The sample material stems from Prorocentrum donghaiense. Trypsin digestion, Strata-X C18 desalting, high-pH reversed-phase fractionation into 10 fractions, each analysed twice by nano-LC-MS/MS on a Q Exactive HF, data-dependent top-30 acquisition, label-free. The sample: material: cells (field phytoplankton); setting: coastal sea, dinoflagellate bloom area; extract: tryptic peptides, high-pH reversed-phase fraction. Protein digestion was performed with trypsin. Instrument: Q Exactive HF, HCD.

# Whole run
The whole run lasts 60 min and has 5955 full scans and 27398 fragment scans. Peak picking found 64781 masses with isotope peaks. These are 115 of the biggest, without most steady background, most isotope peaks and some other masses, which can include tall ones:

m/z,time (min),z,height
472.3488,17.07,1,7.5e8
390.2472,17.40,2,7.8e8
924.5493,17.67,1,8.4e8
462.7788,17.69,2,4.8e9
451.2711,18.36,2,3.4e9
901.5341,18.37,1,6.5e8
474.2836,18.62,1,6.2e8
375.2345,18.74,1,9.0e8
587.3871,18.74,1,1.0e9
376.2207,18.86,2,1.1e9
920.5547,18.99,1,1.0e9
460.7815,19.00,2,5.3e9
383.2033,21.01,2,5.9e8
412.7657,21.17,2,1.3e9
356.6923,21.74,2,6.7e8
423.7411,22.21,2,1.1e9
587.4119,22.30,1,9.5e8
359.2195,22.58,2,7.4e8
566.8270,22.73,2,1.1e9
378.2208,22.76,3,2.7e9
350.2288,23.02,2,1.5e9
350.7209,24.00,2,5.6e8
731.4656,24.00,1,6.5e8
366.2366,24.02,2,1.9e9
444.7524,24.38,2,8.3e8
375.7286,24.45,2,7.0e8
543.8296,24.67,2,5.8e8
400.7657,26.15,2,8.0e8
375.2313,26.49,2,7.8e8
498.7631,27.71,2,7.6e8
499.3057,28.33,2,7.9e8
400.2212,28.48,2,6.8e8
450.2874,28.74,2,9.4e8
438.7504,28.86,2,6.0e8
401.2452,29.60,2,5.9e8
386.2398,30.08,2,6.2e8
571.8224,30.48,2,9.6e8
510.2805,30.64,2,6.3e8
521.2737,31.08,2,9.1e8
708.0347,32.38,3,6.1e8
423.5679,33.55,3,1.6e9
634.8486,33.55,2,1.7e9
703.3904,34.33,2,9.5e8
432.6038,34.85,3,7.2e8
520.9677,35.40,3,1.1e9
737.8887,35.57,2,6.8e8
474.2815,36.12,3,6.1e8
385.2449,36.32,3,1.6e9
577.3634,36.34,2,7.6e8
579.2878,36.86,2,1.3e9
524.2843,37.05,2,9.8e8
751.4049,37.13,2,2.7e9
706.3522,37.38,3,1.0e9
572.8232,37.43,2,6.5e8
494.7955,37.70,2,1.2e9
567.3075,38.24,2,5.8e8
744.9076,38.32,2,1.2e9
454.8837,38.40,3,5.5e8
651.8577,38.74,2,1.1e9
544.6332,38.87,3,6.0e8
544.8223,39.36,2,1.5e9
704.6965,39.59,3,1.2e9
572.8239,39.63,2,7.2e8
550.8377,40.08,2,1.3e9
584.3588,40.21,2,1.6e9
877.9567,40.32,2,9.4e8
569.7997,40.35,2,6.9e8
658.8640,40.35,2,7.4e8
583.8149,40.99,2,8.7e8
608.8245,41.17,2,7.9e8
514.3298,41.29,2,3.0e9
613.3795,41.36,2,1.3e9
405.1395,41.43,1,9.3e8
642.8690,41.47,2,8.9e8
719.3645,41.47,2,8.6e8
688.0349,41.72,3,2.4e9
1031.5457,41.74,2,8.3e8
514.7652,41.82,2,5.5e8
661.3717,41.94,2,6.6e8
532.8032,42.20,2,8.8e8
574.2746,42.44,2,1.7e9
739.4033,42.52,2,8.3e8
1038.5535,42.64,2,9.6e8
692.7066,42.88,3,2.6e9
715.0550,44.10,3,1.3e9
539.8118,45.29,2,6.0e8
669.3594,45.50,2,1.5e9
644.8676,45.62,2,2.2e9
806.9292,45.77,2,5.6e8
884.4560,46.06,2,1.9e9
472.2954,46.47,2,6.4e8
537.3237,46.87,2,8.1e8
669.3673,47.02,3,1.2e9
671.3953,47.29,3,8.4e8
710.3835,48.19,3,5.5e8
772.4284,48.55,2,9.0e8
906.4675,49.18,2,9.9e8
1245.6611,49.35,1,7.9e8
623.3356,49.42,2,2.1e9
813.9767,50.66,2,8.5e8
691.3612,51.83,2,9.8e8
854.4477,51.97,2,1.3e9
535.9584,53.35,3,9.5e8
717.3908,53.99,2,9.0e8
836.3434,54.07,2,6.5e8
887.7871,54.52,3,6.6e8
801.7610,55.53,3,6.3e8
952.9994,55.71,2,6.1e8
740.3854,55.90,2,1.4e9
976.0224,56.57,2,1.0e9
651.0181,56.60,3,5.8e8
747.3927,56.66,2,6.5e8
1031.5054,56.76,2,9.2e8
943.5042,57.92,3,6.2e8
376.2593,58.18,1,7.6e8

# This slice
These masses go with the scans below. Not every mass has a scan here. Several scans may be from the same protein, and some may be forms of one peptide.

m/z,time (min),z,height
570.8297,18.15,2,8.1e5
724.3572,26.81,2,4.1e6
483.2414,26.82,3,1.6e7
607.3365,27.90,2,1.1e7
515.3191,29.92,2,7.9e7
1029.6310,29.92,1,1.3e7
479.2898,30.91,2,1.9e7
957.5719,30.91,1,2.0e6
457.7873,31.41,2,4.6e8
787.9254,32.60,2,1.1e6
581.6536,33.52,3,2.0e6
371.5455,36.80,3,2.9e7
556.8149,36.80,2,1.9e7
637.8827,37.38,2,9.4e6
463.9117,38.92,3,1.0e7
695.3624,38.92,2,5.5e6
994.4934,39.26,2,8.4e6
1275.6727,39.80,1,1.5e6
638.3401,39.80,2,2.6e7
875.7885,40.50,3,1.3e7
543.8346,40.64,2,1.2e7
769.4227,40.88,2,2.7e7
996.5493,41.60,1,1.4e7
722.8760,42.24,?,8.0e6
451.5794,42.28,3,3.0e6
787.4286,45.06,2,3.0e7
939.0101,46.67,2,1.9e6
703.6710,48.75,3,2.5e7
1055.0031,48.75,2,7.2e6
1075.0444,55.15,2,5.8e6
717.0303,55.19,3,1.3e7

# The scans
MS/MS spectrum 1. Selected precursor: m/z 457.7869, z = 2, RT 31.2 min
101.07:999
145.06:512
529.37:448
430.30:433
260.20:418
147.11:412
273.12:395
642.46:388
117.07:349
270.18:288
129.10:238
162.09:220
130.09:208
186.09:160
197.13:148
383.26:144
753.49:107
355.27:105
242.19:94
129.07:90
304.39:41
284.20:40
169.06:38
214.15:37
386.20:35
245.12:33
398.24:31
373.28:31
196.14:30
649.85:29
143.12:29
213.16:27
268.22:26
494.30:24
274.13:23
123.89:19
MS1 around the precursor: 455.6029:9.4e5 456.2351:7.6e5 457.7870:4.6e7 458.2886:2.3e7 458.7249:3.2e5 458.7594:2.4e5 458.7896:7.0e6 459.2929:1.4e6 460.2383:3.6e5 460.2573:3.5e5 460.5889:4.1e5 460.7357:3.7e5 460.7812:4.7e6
Fragment annotation:
* 101.07 = Q immonium
* 117.07 = a2
* 129.10 = y1-H2O
* 130.09 = y1-NH3
* 145.06 = b2
* 147.11 = y1
* 186.09 = int. GQ
* 213.16 = int. IV
* 242.19 = y2-H2O
* 245.12 = a3
* 260.20 = y2
* 270.18 = int. IVG
* 273.12 = b3
* 284.20 = int. GIL
* 355.27 = y3-H2O
* 373.28 = y3
* 383.26 = int. IVGI
* 386.20 = b4
* 398.24 = int. GQIV
* 430.30 = y4
* 529.37 = y5
* 642.46 = y6
* 753.49 = y7-NH3
Suggested sequence: SGQIVGILK
How sure: 0.50
Lower-ranked matches: SGQIVGLLK (confidence 0.50)
Leucine and isoleucine cannot be told apart here.

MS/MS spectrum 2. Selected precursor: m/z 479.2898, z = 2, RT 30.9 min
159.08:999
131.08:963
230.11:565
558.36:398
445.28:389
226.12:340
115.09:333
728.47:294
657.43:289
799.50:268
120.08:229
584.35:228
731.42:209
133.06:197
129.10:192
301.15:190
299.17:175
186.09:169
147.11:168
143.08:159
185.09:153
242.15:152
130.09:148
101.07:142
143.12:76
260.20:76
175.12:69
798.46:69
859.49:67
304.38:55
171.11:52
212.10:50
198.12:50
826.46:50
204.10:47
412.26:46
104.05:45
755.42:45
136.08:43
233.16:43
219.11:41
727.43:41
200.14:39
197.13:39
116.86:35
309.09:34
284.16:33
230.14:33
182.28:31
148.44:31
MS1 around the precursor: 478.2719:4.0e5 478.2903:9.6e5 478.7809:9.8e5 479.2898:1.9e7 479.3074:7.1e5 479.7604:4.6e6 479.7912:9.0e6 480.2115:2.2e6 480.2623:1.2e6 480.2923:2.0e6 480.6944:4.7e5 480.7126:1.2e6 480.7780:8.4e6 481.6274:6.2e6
Fragment annotation:
* 101.07 = Q immonium
* 115.09 = int. AA-CO
* 129.10 = y1-H2O
* 130.09 = y1-NH3
* 131.08 = a2
* 143.08 = int. AA
* 143.12 = int. AV-CO
* 147.11 = y1
* 159.08 = b2
* 171.11 = int. AV
* 186.09 = int. GQ
* 212.10 = b3-H2O
* 230.11 = b3
* 242.15 = int. QL
* 260.20 = y2
* 299.17 = int. LGQ
* 301.15 = b4
* 412.26 = int. LGQL
* 445.28 = y4
* 558.36 = y5
* 657.43 = y6
* 728.47 = y7
* 799.50 = y8
Suggested sequence: SAAAVLGQLK
How sure: 0.98
Lower-ranked matches: none

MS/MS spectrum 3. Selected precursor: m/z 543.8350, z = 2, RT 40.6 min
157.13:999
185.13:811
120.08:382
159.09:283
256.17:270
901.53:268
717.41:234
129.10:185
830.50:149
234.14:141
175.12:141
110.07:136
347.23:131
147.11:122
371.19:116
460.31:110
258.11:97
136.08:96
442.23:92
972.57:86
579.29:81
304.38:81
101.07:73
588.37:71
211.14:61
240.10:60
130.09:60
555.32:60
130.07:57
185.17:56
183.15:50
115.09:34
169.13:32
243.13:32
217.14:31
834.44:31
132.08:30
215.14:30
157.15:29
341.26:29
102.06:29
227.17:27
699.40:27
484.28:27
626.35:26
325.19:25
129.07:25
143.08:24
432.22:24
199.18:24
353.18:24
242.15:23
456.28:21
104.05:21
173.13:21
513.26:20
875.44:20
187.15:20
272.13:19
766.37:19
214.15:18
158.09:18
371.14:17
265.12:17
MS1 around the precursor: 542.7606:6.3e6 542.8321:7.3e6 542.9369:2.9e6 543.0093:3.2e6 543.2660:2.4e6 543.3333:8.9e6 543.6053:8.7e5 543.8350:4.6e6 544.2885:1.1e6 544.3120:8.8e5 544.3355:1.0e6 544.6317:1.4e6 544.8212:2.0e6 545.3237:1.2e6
Fragment annotation:
* 101.07 = Q immonium
* 102.06 = E immonium
* 115.09 = int. AA-CO
* 129.10 = y1-H2O
* 130.09 = y1-NH3
* 143.08 = int. AA
* 147.11 = y1
* 157.13 = a2
* 185.13 = b2
* 199.18 = int. IL-CO
* 214.15 = int. QI-CO
* 215.14 = int. IE-CO
* 227.17 = int. IL
* 234.14 = y2
* 240.10 = int. EQ-H2O
* 242.15 = int. QI
* 243.13 = int. IE
* 256.17 = b3
* 258.11 = int. EQ
* 347.23 = y3
* 353.18 = int. IEQ-H2O
* 371.19 = int. IEQ
* 442.23 = int. AIEQ
* 460.31 = y4
* 484.28 = int. IEQI
* 588.37 = y5
* 626.35 = b6
* 699.40 = y6-H2O
* 717.41 = y6
* 830.50 = y7
* 901.53 = y8
* 972.57 = y9
Suggested sequence: LAAIEQILSK picked at isotope +1
How sure: 0.99
Lower-ranked matches: none

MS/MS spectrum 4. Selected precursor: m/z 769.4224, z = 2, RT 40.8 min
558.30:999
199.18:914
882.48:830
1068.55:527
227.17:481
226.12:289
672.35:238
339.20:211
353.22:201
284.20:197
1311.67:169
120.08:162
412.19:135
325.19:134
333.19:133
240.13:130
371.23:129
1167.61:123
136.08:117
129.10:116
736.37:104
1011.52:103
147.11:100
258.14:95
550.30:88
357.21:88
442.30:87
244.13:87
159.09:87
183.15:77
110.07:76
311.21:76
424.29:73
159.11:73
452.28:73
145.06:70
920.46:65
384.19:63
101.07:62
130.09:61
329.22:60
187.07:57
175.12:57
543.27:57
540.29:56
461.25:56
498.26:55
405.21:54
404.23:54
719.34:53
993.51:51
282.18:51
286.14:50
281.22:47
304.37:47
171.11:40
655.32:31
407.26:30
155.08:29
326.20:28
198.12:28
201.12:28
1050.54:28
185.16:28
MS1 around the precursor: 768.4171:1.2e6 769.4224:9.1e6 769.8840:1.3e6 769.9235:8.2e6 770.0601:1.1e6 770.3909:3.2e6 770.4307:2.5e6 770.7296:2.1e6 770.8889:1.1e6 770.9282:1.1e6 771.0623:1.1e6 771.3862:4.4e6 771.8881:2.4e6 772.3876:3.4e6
Fragment annotation:
* 129.10 = y1-H2O
* 130.09 = y1-NH3
* 145.06 = int. GS
* 147.11 = y1
* 155.08 = int. PG
* 159.09 = W immonium
* 171.11 = int. LG
* 187.07 = int. GE
* 199.18 = a2
* 226.12 = int. PGA
* 227.17 = b2
* 240.13 = int. LGS-H2O
* 244.13 = int. GSV
* 258.14 = int. LGS
* 284.20 = b3
* 286.14 = int. VGE
* 325.19 = int. PIN
* 333.19 = y2
* 353.22 = b4-H2O
* 357.21 = int. LGSV
* 371.23 = b4
* 404.23 = y3
* 452.28 = b5-H2O
* 461.25 = y4
* 550.30 = int. PINPGA
* 558.30 = y5
* 655.32 = y6-NH3
* 672.35 = y6
* 882.48 = y8
* 993.51 = y9-H2O
* 1011.52 = y9
* 1050.54 = y10-H2O
* 1068.55 = y10
* 1167.61 = y11
* 1311.67 = y13
Suggested sequence: LLGSVGEPINPGAWK
How sure: 0.99
Lower-ranked matches: none

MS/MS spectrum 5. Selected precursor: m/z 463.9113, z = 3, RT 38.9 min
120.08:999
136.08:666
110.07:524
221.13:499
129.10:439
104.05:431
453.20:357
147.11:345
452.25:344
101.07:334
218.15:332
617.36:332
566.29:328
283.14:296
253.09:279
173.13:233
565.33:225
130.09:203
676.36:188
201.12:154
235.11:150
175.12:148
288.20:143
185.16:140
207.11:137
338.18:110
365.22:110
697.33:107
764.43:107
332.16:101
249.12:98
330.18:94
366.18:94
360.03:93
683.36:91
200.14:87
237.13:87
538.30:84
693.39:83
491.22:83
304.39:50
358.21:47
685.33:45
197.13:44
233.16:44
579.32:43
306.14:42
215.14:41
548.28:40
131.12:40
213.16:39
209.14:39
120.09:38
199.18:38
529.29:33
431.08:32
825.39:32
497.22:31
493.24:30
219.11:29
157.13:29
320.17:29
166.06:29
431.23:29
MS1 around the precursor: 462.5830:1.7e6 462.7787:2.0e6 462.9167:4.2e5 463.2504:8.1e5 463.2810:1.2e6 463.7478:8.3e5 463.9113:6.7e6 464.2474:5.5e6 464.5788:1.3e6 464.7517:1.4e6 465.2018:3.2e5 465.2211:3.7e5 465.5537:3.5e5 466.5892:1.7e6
Fragment annotation:
* 101.07 = Q immonium
* 104.05 = M immonium
* 110.07 = H immonium
* 120.08 = F immonium
* 129.10 = y1-H2O
* 130.09 = y1-NH3
* 147.11 = y1
* 173.13 = a2
* 200.14 = y2-H2O
* 201.12 = b2
* 207.11 = int. SF-CO
* 209.14 = int. VH-CO
* 218.15 = y2
* 219.11 = int. FA
* 235.11 = int. SF
* 237.13 = int. VH
* 253.09 = int. HD
* 306.14 = int. SFA
* 320.17 = b3-H2O
* 338.18 = b3
* 365.22 = y3
* 452.25 = y4
* 453.20 = b4
* 497.22 = int. HDLM
* 538.30 = a5
* 548.28 = b5-H2O
* 565.33 = y5
* 566.29 = b5
* 676.36 = y6-NH3
* 693.39 = y6
* 697.33 = b6
* 825.39 = b7
Suggested sequence: TVHDLMQLSFAK
How sure: 0.99
Lower-ranked matches: none

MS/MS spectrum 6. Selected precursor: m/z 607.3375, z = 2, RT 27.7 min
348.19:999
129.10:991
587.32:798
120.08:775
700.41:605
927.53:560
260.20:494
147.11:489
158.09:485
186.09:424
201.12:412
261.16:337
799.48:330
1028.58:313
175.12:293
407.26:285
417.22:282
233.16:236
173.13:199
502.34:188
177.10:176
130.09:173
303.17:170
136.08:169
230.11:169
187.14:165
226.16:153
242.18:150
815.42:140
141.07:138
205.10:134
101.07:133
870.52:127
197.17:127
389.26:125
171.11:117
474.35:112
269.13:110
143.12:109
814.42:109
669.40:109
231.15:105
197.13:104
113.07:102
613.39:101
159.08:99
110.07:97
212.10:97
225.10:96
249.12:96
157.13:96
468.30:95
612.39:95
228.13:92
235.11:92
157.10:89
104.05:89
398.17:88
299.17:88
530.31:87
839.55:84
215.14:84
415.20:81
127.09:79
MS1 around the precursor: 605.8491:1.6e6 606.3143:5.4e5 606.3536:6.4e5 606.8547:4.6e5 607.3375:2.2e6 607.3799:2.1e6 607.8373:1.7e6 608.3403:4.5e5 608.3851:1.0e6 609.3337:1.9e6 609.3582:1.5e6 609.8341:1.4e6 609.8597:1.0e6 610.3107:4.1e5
Fragment annotation:
* 101.07 = Q immonium
* 158.09 = a2
* 175.12 = y1
* 186.09 = b2
* 212.10 = int. ATG-H2O
* 228.13 = int. GAV
* 230.11 = int. ATG
* 269.13 = b3-H2O
* 398.17 = b5-NH3
* 415.20 = b5
* 417.22 = y4
* 530.31 = y5
* 587.32 = y6
* 700.41 = y7
* 799.48 = y8
* 870.52 = y9
* 927.53 = y10
* 1028.58 = y11
Suggested sequence: NATGAVLGIGGQR
How sure: 0.99
Lower-ranked matches: none

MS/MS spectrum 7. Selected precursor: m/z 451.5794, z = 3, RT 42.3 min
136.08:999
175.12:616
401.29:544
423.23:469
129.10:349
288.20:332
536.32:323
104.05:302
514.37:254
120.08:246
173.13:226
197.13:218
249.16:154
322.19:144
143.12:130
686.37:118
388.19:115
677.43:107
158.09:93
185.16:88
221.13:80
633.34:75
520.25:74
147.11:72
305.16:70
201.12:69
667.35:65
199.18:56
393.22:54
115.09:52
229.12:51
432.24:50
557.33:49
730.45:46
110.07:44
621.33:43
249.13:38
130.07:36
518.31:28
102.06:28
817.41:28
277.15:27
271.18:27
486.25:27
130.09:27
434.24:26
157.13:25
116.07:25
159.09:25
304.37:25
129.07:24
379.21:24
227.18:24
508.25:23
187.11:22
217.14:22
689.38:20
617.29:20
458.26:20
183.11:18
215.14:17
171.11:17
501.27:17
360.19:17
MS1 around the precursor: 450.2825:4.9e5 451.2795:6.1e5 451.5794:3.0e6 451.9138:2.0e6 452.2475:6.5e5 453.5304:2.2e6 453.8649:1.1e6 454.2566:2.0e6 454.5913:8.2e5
Fragment annotation:
* 102.06 = E immonium
* 104.05 = M immonium
* 120.08 = F immonium
* 158.09 = y1-NH3
* 173.13 = a2
* 175.12 = y1
* 183.11 = b2-H2O
* 201.12 = b2
* 305.16 = y2-NH3
* 322.19 = y2
* 423.23 = y3
* 486.25 = int. KLDE
* 518.31 = y4-H2O
* 536.32 = y4
* 557.33 = b5
* 667.35 = y5
* 686.37 = b6
* 817.41 = b7
Suggested sequence: SLKLDEMLTFR
How sure: 0.99
Lower-ranked matches: none

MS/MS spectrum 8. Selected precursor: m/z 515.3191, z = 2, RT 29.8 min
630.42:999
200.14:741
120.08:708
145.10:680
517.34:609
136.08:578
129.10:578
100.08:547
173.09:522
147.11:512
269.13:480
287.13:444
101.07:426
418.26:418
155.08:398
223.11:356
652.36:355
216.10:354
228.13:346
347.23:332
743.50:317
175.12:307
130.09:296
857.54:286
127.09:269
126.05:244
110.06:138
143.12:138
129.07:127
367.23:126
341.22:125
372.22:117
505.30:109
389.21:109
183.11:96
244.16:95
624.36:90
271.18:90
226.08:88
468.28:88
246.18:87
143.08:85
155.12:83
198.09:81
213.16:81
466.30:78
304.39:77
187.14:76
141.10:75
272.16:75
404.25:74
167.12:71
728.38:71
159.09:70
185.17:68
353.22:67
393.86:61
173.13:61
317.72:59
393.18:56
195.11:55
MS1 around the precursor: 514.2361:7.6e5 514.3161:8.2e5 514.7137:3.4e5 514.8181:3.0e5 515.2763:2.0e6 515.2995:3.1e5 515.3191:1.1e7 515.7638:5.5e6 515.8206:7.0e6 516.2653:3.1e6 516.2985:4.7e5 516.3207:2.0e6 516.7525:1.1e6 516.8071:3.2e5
Fragment annotation:
* 129.10 = y1-H2O
* 130.09 = y1-NH3
* 145.10 = a2
* 147.11 = y1
* 155.08 = b2-H2O
* 173.09 = b2
* 185.17 = int. IV-CO
* 198.09 = int. TN-H2O
* 200.14 = int. NI-CO
* 213.16 = int. IV
* 216.10 = int. TN
* 228.13 = int. NI
* 246.18 = y2
* 269.13 = b3-H2O
* 272.16 = int. VAT
* 287.13 = b3
* 341.22 = int. NII
* 347.23 = y3
* 418.26 = y4
* 517.34 = y5
* 630.42 = y6
* 743.50 = y7
* 857.54 = y8
Suggested sequence: ATNIIVATVK
How sure: 0.99
Lower-ranked matches: none

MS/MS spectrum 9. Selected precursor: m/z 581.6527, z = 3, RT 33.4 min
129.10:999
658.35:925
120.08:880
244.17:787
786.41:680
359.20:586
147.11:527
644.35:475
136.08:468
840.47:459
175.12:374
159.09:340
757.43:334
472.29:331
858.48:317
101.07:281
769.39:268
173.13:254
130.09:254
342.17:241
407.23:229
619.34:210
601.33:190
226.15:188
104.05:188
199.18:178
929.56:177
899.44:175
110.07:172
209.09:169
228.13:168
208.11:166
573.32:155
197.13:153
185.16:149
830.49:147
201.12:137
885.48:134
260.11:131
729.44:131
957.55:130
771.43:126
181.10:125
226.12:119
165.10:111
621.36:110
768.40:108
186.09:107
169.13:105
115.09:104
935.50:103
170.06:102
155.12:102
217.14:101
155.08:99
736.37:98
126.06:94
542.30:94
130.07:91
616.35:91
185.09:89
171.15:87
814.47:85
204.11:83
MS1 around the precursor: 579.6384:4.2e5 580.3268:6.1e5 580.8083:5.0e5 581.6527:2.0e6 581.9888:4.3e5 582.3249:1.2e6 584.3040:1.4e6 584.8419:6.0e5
Fragment annotation:
* 101.07 = Q immonium
* 136.08 = Y immonium
* 155.08 = int. PG
* 173.13 = int. TV-CO
* 175.12 = y1
* 185.09 = int. PS
* 186.09 = int. QG
* 201.12 = int. TV
* 228.13 = y4-NH3++
* 342.17 = y3-NH3
* 359.20 = y3
* 472.29 = y4
* 573.32 = b5
* 601.33 = y5
* 644.35 = b6
* 658.35 = y6
* 729.44 = a7
* 757.43 = b7
* 768.40 = y7-H2O
* 769.39 = y7-NH3
* 786.41 = y7
* 830.49 = a8
* 840.47 = b8-H2O
* 858.48 = b8
* 885.48 = y8
* 929.56 = a9
* 957.55 = b9
Suggested sequence: RPGVYALTVQGEIPSR
How sure: 0.90
Lower-ranked matches: none

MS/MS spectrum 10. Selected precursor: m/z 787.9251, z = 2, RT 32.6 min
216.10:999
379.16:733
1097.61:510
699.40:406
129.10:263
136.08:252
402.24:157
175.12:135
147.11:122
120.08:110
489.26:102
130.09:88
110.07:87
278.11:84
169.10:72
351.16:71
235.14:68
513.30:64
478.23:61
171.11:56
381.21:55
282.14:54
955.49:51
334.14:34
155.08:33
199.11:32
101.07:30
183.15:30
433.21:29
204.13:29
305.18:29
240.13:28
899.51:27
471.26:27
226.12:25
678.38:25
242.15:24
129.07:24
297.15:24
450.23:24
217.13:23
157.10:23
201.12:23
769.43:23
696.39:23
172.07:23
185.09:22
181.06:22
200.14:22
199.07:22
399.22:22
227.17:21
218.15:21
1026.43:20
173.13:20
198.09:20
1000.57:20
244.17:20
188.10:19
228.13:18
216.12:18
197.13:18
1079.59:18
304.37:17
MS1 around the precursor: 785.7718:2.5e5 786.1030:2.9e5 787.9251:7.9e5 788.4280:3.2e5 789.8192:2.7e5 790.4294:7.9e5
Fragment annotation:
* 129.10 = y1-H2O
* 130.09 = y1-NH3
* 136.08 = Y immonium
* 147.11 = y1
* 155.08 = int. PG
* 157.10 = int. SP-CO
* 171.11 = int. PT-CO
* 173.13 = int. TV-CO
* 185.09 = int. SP
* 188.10 = a2
* 197.13 = int. VP
* 198.09 = b2-H2O
* 199.07 = b2-NH3
* 199.11 = int. PT
* 201.12 = int. TV
* 216.10 = b2
* 278.11 = int. NY
* 305.18 = y3
* 351.16 = a3
* 379.16 = b3
* 399.22 = int. VPTT
* 402.24 = y4
* 450.23 = a4
* 471.26 = y5-H2O
* 478.23 = b4
* 489.26 = y5
* 699.40 = y7
* 899.51 = y9
* 955.49 = b9-H2O
* 1000.57 = y10
* 1097.61 = y11
Suggested sequence: TNYVPTTVPISPGTK
How sure: 0.99
Lower-ranked matches: none

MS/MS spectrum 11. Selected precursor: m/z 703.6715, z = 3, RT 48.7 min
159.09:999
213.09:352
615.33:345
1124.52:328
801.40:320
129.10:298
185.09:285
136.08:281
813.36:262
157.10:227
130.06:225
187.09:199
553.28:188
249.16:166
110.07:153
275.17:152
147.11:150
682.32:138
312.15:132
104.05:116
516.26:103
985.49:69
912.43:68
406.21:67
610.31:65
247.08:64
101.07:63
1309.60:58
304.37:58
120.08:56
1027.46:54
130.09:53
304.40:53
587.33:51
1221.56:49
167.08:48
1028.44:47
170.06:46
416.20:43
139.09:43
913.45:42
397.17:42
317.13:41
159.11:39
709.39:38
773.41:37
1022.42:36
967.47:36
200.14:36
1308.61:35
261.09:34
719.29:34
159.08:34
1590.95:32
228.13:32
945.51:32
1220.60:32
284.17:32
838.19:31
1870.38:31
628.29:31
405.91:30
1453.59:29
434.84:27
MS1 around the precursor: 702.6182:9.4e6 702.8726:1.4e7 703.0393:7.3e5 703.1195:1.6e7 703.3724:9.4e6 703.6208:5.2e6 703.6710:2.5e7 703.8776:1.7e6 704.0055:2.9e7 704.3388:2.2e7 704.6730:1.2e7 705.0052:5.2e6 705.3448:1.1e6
Fragment annotation:
* 101.07 = Q immonium
* 104.05 = M immonium
* 120.08 = b3-H2O++
* 129.10 = y1-H2O
* 130.09 = y1-NH3
* 147.11 = y1
* 157.10 = int. PS-CO
* 159.09 = W immonium
* 167.08 = int. PS-H2O
* 185.09 = int. PS
* 200.14 = b2
* 213.09 = int. PD
* 228.13 = int. QV
* 261.09 = int. ME
* 275.17 = y3
* 312.15 = int. PDV
* 317.13 = int. GMQ
* 397.17 = int. PSPD
* 406.21 = y4
* 416.20 = int. GMQV
* 516.26 = b5
* 553.28 = y5
* 587.33 = a6
* 615.33 = b6
* 682.32 = y6
* 773.41 = a7
* 801.40 = b7
* 813.36 = y7
* 912.43 = y8
* 967.47 = b9-H2O
* 985.49 = b9
* 1027.46 = y9
* 1124.52 = y10
Suggested sequence: KAGMQVWPSPDVMEFMGAK
How sure: 0.99
Lower-ranked matches: none

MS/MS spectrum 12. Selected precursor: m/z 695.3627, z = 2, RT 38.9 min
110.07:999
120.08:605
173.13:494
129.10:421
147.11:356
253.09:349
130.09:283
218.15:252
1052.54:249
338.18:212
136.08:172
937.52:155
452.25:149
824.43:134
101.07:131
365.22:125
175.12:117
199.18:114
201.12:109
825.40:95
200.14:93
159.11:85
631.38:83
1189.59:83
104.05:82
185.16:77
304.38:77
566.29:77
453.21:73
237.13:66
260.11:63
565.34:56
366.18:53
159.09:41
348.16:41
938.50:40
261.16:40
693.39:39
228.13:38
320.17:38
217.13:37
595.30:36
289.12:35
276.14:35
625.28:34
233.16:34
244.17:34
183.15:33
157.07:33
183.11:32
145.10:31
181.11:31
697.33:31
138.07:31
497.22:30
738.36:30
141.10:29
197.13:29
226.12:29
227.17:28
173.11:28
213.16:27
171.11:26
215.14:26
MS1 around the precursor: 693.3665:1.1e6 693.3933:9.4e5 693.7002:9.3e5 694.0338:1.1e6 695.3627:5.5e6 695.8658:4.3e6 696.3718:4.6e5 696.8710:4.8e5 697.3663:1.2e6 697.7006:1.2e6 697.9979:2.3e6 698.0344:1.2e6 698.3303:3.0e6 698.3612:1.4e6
The same neutral mass as scan 5, in a different charge state and at about the same time. Recurring here: that scan's b5, b6, y1, y2, y3, y4, y5 and y6.
Fragment annotation:
* 101.07 = Q immonium
* 104.05 = M immonium
* 110.07 = H immonium
* 120.08 = F immonium
* 129.10 = y1-H2O
* 130.09 = y1-NH3
* 147.11 = y1
* 173.13 = a2
* 183.11 = b2-H2O
* 200.14 = y2-H2O
* 201.12 = b2
* 218.15 = y2
* 237.13 = int. VH
* 253.09 = int. HD
* 260.11 = int. MQ
* 320.17 = b3-H2O
* 338.18 = b3
* 365.22 = y3
* 366.18 = int. HDL
* 452.25 = y4
* 453.21 = b4
* 497.22 = int. HDLM
* 565.34 = y5
* 566.29 = b5
* 595.30 = y10++
* 693.39 = y6
* 697.33 = b6
* 824.43 = y7
* 937.52 = y8
* 1052.54 = y9
Suggested sequence: TVHDLMQLSFAK
How sure: 0.99
Lower-ranked matches: none

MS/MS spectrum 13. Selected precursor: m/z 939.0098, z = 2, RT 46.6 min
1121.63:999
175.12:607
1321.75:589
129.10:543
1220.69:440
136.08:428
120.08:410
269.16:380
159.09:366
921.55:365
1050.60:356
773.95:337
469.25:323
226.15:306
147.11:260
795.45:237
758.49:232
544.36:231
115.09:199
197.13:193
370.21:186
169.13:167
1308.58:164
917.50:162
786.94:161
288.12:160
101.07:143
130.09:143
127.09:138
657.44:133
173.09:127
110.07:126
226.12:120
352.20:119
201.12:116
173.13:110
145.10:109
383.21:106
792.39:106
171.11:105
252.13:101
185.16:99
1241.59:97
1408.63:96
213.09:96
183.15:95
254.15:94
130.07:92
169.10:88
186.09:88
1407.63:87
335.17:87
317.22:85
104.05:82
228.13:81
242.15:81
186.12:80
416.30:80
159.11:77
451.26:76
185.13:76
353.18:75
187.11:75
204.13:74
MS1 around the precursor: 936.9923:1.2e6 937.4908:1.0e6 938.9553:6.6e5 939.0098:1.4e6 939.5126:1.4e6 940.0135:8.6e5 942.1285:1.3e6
Fragment annotation:
* 136.08 = Y immonium
* 145.10 = a2
* 171.11 = int. VA
* 173.09 = b2
* 173.13 = int. TV-CO
* 175.12 = y1
* 185.13 = int. AL
* 201.12 = int. TV
* 213.09 = int. DP
* 242.15 = int. LGA
* 269.16 = int. PK(+43.01)
* 288.12 = b3
* 352.20 = int. PK(+43.01)T-H2O
* 370.21 = int. PK(+43.01)T
* 416.30 = y3
* 544.36 = y5
* 657.44 = y6
* 758.49 = y7
* 786.94 = y14-NH3++
* 795.45 = y14++
* 921.55 = y8
* 1050.60 = y9
* 1121.63 = y10
* 1220.69 = y11
* 1321.75 = y12
Suggested sequence: TADPK(+43.01)TVAEYTLGALKR
How sure: 0.90
Lower-ranked matches: none

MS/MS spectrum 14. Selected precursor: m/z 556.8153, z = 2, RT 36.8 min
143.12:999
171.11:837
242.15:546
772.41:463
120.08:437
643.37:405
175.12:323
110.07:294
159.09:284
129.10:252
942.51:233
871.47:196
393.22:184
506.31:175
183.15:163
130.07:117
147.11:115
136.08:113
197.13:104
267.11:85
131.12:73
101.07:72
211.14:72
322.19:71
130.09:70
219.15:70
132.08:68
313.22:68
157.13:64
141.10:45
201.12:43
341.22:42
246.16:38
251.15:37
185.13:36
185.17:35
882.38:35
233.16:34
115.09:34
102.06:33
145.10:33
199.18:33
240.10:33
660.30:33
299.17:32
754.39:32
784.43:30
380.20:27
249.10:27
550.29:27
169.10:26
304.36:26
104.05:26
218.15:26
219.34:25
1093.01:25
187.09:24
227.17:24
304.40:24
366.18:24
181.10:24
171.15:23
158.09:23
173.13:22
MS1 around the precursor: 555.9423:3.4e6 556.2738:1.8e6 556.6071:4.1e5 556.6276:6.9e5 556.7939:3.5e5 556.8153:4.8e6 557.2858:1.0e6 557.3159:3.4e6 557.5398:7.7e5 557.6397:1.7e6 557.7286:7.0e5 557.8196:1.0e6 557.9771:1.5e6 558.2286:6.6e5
Fragment annotation:
* 102.06 = E immonium
* 110.07 = H immonium
* 120.08 = F immonium
* 143.12 = a2
* 157.13 = int. LA-CO
* 158.09 = y1-NH3
* 171.11 = b2
* 175.12 = y1
* 185.13 = int. LA
* 242.15 = b3
* 246.16 = y2
* 249.10 = int. EH-H2O
* 251.15 = int. HL
* 267.11 = int. EH
* 313.22 = a4
* 322.19 = y5++
* 341.22 = b4
* 366.18 = int. VEH
* 393.22 = y3
* 506.31 = y4
* 643.37 = y5
* 772.41 = y6
* 871.47 = y7
* 942.51 = y8
Suggested sequence: GLAVEHLFAR
How sure: 0.99
Lower-ranked matches: none

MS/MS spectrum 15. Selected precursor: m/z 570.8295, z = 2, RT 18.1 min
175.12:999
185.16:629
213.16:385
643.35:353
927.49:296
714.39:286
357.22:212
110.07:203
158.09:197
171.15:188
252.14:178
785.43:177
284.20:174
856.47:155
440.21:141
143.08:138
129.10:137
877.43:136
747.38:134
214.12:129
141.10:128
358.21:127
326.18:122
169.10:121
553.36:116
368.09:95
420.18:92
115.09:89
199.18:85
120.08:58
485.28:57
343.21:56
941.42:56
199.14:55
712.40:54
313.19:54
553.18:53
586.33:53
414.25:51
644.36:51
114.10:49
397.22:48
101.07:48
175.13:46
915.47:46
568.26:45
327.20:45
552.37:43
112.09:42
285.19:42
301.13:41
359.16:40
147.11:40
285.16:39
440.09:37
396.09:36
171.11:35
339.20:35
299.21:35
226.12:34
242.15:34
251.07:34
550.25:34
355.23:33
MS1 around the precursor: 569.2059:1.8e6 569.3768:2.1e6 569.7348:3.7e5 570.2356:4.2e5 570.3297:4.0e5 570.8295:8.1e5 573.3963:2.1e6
Fragment annotation: none made
Suggested sequence: unassigned

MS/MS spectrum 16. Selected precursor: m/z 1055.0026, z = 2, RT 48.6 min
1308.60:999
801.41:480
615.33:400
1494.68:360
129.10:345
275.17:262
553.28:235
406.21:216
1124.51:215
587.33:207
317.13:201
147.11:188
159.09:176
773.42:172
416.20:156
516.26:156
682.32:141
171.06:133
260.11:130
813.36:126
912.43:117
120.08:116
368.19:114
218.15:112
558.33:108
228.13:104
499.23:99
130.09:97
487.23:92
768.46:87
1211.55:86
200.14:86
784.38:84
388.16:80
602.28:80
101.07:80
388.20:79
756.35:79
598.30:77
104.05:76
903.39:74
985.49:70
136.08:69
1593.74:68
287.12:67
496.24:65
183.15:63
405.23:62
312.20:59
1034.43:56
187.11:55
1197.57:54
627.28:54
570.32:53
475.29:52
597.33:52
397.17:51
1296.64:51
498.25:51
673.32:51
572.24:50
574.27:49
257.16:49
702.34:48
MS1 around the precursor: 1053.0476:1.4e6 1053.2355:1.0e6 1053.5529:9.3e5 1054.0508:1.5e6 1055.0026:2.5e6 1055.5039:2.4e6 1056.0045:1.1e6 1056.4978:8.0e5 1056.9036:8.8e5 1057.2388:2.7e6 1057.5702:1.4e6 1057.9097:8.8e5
The same neutral mass as scan 11, at another charge and at about the same time. Recurring here: that scan's y1, y3, y4, y5, y6, y7, y8 and y10.
Fragment annotation:
* 101.07 = Q immonium
* 104.05 = M immonium
* 120.08 = F immonium
* 129.10 = y1-H2O
* 130.09 = y1-NH3
* 147.11 = y1
* 159.09 = W immonium
* 200.14 = b2
* 218.15 = y2
* 228.13 = int. QV
* 257.16 = b3
* 260.11 = int. MQ
* 275.17 = y3
* 317.13 = int. GMQ
* 388.16 = int. AGMQ
* 388.20 = b4
* 397.17 = int. PSPD
* 406.21 = y4
* 416.20 = int. GMQV
* 496.24 = int. PSPDV
* 498.25 = b5-H2O
* 499.23 = b5-NH3
* 516.26 = b5
* 553.28 = y5
* 572.24 = int. PDVME
* 587.33 = a6
* 598.30 = b6-NH3
* 615.33 = b6
* 627.28 = int. PSPDVM
* 682.32 = y6
* 773.42 = a7
* 784.38 = b7-NH3
* 801.41 = b7
* 813.36 = y7
* 912.43 = y8
* 985.49 = b9
* 1124.51 = y10
* 1197.57 = b11
* 1211.55 = y11
* 1296.64 = b12
* 1308.60 = y12
* 1494.68 = y13
* 1593.74 = y14
Suggested sequence: KAGMQVWPSPDVMEFMGAK
How sure: 0.99
Lower-ranked matches: none

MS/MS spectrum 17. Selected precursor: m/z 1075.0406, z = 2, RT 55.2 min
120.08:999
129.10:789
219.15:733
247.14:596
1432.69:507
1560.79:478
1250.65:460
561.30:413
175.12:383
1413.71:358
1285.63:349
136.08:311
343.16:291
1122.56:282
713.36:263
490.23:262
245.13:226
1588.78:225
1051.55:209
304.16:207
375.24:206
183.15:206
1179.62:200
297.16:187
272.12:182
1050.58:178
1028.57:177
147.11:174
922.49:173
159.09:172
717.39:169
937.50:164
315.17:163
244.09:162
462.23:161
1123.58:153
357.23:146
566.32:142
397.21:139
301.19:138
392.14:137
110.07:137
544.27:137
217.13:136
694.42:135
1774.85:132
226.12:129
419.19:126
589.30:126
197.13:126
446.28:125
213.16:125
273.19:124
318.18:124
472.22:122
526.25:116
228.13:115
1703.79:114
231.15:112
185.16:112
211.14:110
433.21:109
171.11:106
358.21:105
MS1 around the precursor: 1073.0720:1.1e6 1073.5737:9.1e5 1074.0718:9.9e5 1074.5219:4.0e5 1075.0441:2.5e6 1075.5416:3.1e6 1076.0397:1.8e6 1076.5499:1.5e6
Fragment annotation:
* 120.08 = F immonium
* 136.08 = Y immonium
* 175.12 = y1
* 272.12 = int. DGV
* 304.16 = int. GVF
* 318.18 = int. FVA
* 343.16 = int. VADG
* 357.23 = b3-H2O
* 358.21 = b3-NH3
* 375.24 = b3
* 433.21 = int. FVAD
* 446.28 = b4
* 544.27 = b5-NH3
* 561.30 = b5
* 566.32 = y4
* 717.39 = b7
* 922.49 = y7
* 1122.56 = y9
* 1285.63 = y10
* 1432.69 = y11
* 1588.78 = y13
* 1703.79 = y14
* 1774.85 = y15
Suggested sequence: KFVADGVFYAELNEFLMR
How sure: 0.99
Lower-ranked matches: none

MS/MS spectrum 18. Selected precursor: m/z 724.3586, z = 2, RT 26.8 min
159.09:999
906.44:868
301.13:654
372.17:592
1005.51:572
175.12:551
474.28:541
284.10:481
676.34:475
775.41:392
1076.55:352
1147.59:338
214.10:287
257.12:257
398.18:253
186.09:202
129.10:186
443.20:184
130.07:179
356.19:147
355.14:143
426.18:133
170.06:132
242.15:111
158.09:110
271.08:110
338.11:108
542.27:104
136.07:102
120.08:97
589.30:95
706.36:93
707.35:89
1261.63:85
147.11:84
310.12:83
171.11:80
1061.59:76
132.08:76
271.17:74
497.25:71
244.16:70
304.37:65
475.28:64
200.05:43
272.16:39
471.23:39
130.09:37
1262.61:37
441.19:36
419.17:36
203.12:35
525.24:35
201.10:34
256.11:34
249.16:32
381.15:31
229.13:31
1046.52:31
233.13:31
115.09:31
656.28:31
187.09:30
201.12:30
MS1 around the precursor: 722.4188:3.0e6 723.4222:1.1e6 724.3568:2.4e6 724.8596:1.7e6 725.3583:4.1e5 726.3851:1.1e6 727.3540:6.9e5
Fragment annotation:
* 158.09 = y1-NH3
* 159.09 = W immonium
* 171.11 = int. AV
* 175.12 = y1
* 186.09 = int. NA
* 242.15 = int. AAV
* 257.12 = int. NAA
* 284.10 = b2-NH3
* 301.13 = b2
* 355.14 = b3-NH3
* 356.19 = int. NAAV
* 372.17 = b3
* 426.18 = b4-NH3
* 443.20 = b4
* 474.28 = y4
* 525.24 = b5-NH3
* 542.27 = b5
* 589.30 = y5
* 656.28 = b6-NH3
* 676.34 = y6
* 775.41 = y7
* 906.44 = y8
* 1005.51 = y9
* 1076.55 = y10
* 1147.59 = y11
* 1261.63 = y12
Suggested sequence: WNAAVMVSDGNKR
How sure: 0.99
Lower-ranked matches: none

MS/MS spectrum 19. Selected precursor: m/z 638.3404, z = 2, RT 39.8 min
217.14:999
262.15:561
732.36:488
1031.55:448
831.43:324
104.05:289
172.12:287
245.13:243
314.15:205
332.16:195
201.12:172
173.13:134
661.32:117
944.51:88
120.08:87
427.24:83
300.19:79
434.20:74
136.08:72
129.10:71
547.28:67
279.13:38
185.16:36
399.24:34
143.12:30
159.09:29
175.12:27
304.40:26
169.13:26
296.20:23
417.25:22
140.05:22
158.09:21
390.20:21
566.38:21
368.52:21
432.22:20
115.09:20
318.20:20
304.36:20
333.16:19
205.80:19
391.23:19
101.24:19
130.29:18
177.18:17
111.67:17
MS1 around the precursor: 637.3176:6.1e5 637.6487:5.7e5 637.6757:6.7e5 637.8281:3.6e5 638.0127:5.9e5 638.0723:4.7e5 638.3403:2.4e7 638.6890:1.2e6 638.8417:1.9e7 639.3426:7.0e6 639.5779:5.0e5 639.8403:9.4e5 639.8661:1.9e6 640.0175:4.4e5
Fragment annotation:
* 104.05 = M immonium
* 158.09 = y1-NH3
* 173.13 = int. IS-CO
* 175.12 = y1
* 201.12 = int. IS
* 217.14 = a2
* 245.13 = b2
* 262.15 = y2
* 300.19 = int. SLV
* 314.15 = b3-H2O
* 332.16 = b3
* 427.24 = b4-H2O
* 434.20 = y4
* 547.28 = y5
* 661.32 = y6
* 732.36 = y7
* 831.43 = y8
* 944.51 = y9
* 1031.55 = y10
Suggested sequence: MISLVANLGDSR
How sure: 0.99
Lower-ranked matches: none

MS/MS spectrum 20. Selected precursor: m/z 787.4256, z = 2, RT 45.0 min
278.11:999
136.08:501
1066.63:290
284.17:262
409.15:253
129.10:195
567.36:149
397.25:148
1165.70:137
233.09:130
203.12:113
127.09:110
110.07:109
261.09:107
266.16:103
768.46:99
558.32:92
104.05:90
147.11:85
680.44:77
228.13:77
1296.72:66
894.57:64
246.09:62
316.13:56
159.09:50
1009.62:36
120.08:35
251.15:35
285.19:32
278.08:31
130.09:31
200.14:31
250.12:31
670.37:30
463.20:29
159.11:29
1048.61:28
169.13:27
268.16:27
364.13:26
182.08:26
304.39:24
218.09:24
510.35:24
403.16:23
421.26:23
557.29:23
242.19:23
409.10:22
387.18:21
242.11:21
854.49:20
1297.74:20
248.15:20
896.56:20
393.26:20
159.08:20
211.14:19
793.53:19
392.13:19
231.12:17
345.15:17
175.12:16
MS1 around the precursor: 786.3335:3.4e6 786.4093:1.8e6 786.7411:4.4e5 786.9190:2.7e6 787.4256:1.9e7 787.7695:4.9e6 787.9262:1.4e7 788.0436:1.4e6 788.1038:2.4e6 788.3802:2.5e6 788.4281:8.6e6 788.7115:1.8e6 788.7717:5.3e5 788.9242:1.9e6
Fragment annotation:
* 104.05 = M immonium
* 110.07 = H immonium
* 129.10 = y1-H2O
* 130.09 = y1-NH3
* 136.08 = Y immonium
* 147.11 = y1
* 203.12 = int. MV-CO
* 218.09 = int. NM-CO
* 231.12 = int. MV
* 246.09 = int. NM
* 250.12 = a2
* 251.15 = int. IH
* 261.09 = b2-NH3
* 266.16 = y2-H2O
* 278.11 = b2
* 284.17 = y2
* 387.18 = int. GDTL
* 392.13 = b3-NH3
* 397.25 = y3
* 403.16 = int. MVGD
* 409.15 = b3
* 421.26 = int. GIIH
* 510.35 = y4
* 567.36 = y5
* 680.44 = y6
* 793.53 = y7
* 894.57 = y8
* 1009.62 = y9
* 1048.61 = y10-H2O
* 1066.63 = y10
* 1165.70 = y11
* 1296.72 = y12
Suggested sequence: YNMVGDTLIGIIHK
How sure: 0.50
Lower-ranked matches: YNMVGDTLLGIIHK (confidence 0.50)
Leucine and isoleucine cannot be told apart here.

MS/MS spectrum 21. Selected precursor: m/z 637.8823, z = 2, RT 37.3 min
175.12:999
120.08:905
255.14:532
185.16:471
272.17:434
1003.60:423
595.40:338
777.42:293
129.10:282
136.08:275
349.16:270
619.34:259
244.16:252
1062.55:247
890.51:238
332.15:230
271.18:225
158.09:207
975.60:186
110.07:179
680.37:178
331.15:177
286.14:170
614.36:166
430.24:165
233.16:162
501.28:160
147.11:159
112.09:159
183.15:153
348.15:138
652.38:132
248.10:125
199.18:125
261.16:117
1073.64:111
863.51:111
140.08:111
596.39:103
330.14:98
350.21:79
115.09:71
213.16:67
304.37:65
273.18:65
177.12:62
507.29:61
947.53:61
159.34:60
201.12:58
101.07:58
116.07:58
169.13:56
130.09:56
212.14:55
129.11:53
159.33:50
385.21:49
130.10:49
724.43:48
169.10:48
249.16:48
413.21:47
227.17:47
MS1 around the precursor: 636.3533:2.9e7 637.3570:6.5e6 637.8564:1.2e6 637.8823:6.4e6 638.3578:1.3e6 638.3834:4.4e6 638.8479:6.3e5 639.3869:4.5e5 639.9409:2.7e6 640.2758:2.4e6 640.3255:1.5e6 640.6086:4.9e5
Fragment annotation:
* 112.09 = R-NH3 immonium
* 129.11 = R immonium
* 158.09 = y1-NH3
* 175.12 = y1
* 255.14 = y2-NH3
* 272.17 = y2
* 652.38 = a6
* 680.37 = b6
* 724.43 = y6
* 777.42 = b7
* 863.51 = y7-NH3
* 890.51 = b8
* 975.60 = a9
* 1003.60 = b9
* 1073.64 = y9-NH3
Suggested sequence: (+42.01)-AAPLREPLLPR
How sure: 0.99
Lower-ranked matches: none

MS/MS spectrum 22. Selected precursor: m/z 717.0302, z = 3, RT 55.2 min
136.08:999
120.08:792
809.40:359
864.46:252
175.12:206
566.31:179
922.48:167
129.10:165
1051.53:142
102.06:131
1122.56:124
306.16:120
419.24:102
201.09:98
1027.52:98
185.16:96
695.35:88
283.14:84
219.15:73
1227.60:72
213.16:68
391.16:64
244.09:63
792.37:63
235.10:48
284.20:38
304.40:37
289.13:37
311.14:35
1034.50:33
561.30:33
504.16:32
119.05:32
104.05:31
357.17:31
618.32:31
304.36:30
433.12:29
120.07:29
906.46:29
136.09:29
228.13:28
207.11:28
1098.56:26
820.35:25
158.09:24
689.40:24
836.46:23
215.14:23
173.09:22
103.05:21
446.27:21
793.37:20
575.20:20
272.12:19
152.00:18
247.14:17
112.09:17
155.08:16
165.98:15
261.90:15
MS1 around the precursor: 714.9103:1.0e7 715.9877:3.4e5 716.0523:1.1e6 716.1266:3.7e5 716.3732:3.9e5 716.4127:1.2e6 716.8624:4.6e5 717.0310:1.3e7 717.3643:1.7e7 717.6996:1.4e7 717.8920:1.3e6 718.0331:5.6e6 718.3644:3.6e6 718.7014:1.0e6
Same neutral mass as scan 17, at another charge and at about the same time. Shared peaks include scan 17's b4, b5, y1, y4, y7 and y9.
Fragment annotation:
* 102.06 = E immonium
* 104.05 = M immonium
* 112.09 = R-NH3 immonium
* 120.08 = F immonium
* 136.08 = Y immonium
* 158.09 = y1-NH3
* 173.09 = int. AE-CO
* 175.12 = y1
* 201.09 = int. AE
* 207.11 = int. YA-CO
* 228.13 = int. LN
* 235.10 = int. YA
* 244.09 = int. NE
* 272.12 = int. DGV
* 283.14 = int. FY-CO
* 289.13 = y2-NH3
* 306.16 = y2
* 311.14 = int. FY
* 357.17 = int. ELN
* 391.16 = int. NEF
* 419.24 = y3
* 446.27 = b4
* 561.30 = b5
* 566.31 = y4
* 618.32 = b6
* 695.35 = y5
* 792.37 = y6-NH3
* 809.40 = y6
* 836.46 = a8
* 864.46 = b8
* 922.48 = y7
* 1027.52 = b9
* 1034.50 = y8-NH3
* 1051.53 = y8
* 1098.56 = b10
* 1122.56 = y9
* 1227.60 = b11
Suggested sequence: KFVADGVFYAELNEFLMR
How sure: 0.99
Lower-ranked matches: none

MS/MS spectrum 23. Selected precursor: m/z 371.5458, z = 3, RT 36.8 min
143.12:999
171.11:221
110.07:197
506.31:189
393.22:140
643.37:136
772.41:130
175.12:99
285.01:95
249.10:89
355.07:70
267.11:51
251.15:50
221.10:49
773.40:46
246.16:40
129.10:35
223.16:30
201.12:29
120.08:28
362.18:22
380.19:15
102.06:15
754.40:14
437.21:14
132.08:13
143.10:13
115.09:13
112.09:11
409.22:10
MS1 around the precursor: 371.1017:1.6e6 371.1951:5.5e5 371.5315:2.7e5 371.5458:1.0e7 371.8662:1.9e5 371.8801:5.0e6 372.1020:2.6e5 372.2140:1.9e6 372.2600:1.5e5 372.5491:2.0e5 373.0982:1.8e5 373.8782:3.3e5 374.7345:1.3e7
Same neutral mass as scan 14, at another charge and at about the same time. Shared peaks include scan 14's b2, y1, y2, y3, y4, y5 and y6.
Fragment annotation:
* 102.06 = E immonium
* 110.07 = H immonium
* 112.09 = R-NH3 immonium
* 120.08 = F immonium
* 143.12 = a2
* 171.11 = b2
* 175.12 = y1
* 223.16 = int. HL-CO
* 246.16 = y2
* 249.10 = int. EH-H2O
* 251.15 = int. HL
* 267.11 = int. EH
* 362.18 = int. EHL-H2O
* 380.19 = int. EHL
* 393.22 = y3
* 437.21 = int. AVEH
* 506.31 = y4
* 643.37 = y5
* 754.40 = y6-H2O
* 772.41 = y6
Suggested sequence: GLAVEHLFAR
How sure: 0.99
Lower-ranked matches: none

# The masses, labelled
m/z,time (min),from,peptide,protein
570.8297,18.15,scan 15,unknown,-
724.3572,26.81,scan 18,WNAAVMVSDGNKR,EF-hand domain-containing protein (A0ABN9Q086)
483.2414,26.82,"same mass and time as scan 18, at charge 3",WNAAVMVSDGNKR,EF-hand domain-containing protein (A0ABN9Q086)
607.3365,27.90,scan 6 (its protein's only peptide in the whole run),NATGAVLGIGGQR,K Homology domain-containing protein (A0ABN9W9C3) (rests on one peptide)
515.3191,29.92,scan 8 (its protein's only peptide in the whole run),ATNIIVATVK,Peroxisomal membrane protein MPV17 (A0ABN9S169) (rests on one peptide)
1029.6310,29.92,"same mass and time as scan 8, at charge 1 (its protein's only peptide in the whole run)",ATNIIVATVK,Peroxisomal membrane protein MPV17 (A0ABN9S169) (rests on one peptide)
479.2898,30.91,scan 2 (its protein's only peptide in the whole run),SAAAVLGQLK,Sec20 C-terminal domain-containing protein (A0ABN9WNX9) (rests on one peptide)
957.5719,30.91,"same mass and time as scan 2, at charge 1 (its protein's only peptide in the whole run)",SAAAVLGQLK,Sec20 C-terminal domain-containing protein (A0ABN9WNX9) (rests on one peptide)
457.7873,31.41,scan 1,SGQIVGILK (I or L uncertain),Uncharacterized protein (A0ABN9WDR3)
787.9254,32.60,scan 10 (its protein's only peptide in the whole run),TNYVPTTVPISPGTK,Uncharacterized protein (A0ABN9X0K3) (rests on one peptide)
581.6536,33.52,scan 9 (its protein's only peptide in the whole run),RPGVYALTVQGEIPSR,Spt4/RpoE2 zinc finger domain-containing protein (A0ABN9XPT4) (rests on one peptide)
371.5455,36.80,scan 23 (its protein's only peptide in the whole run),GLAVEHLFAR,Sucrose phosphatase-like domain-containing protein (A0ABN9W7S5) (rests on one peptide)
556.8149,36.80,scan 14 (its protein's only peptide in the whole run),GLAVEHLFAR,Sucrose phosphatase-like domain-containing protein (A0ABN9W7S5) (rests on one peptide)
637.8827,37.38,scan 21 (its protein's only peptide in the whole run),(+42.01)-AAPLREPLLPR,Transmembrane protein 147 (A0ABN9VSQ0) (rests on one peptide)
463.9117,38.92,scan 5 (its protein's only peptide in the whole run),TVHDLMQLSFAK,AMP-dependent synthetase/ligase domain-containing protein (A0ABN9VE97) (rests on one peptide)
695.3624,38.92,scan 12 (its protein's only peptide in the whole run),TVHDLMQLSFAK,AMP-dependent synthetase/ligase domain-containing protein (A0ABN9VE97) (rests on one peptide)
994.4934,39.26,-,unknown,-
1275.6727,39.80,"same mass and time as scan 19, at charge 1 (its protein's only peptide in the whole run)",MISLVANLGDSR,O-acetylhomoserine aminocarboxypropyltransferase (A0ABN9S5C9) (rests on one peptide)
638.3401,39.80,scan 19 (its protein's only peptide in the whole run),MISLVANLGDSR,O-acetylhomoserine aminocarboxypropyltransferase (A0ABN9S5C9) (rests on one peptide)
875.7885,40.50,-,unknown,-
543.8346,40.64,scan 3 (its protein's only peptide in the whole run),LAAIEQILSK picked at isotope +1,Uncharacterized protein (A0ABN9W7Z2) (rests on one peptide)
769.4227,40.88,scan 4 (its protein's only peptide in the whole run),LLGSVGEPINPGAWK,Acetyl-coenzyme A synthetase (A0ABN9TK47) (rests on one peptide)
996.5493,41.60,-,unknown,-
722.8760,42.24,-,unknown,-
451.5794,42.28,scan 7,SLKLDEMLTFR,EF-hand domain-containing protein (A0ABN9Q086)
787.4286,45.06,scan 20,YNMVGDTLIGIIHK (I or L uncertain),DUF6815 domain-containing protein (A0ABN9V6D5)
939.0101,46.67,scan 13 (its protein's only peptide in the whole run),TADPK(+43.01)TVAEYTLGALKR,fructose-bisphosphate aldolase (A0ABN9U939) (rests on one peptide)
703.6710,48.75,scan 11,KAGMQVWPSPDVMEFMGAK,DUF6815 domain-containing protein (A0ABN9V6D5)
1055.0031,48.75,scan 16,KAGMQVWPSPDVMEFMGAK,DUF6815 domain-containing protein (A0ABN9V6D5)
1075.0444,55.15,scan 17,KFVADGVFYAELNEFLMR,40S ribosomal protein S3 (A0ABN9RFS7)
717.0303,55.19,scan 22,KFVADGVFYAELNEFLMR,40S ribosomal protein S3 (A0ABN9RFS7)

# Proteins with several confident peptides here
- Scans 7 and 18: 2 peptides of EF-hand domain-containing protein (PCOR1329_LOCUS7427, A0ABN9Q086, Prorocentrum cordatum). These scans cover residues 287-299 and 616-626 of its 912 residues.
- Scans 11, 16 and 20: 2 peptides of DUF6815 domain-containing protein (PCOR1329_LOCUS55103, A0ABN9V6D5, Prorocentrum cordatum). These scans cover residues 240-258 and 871-884 of its 1064 residues.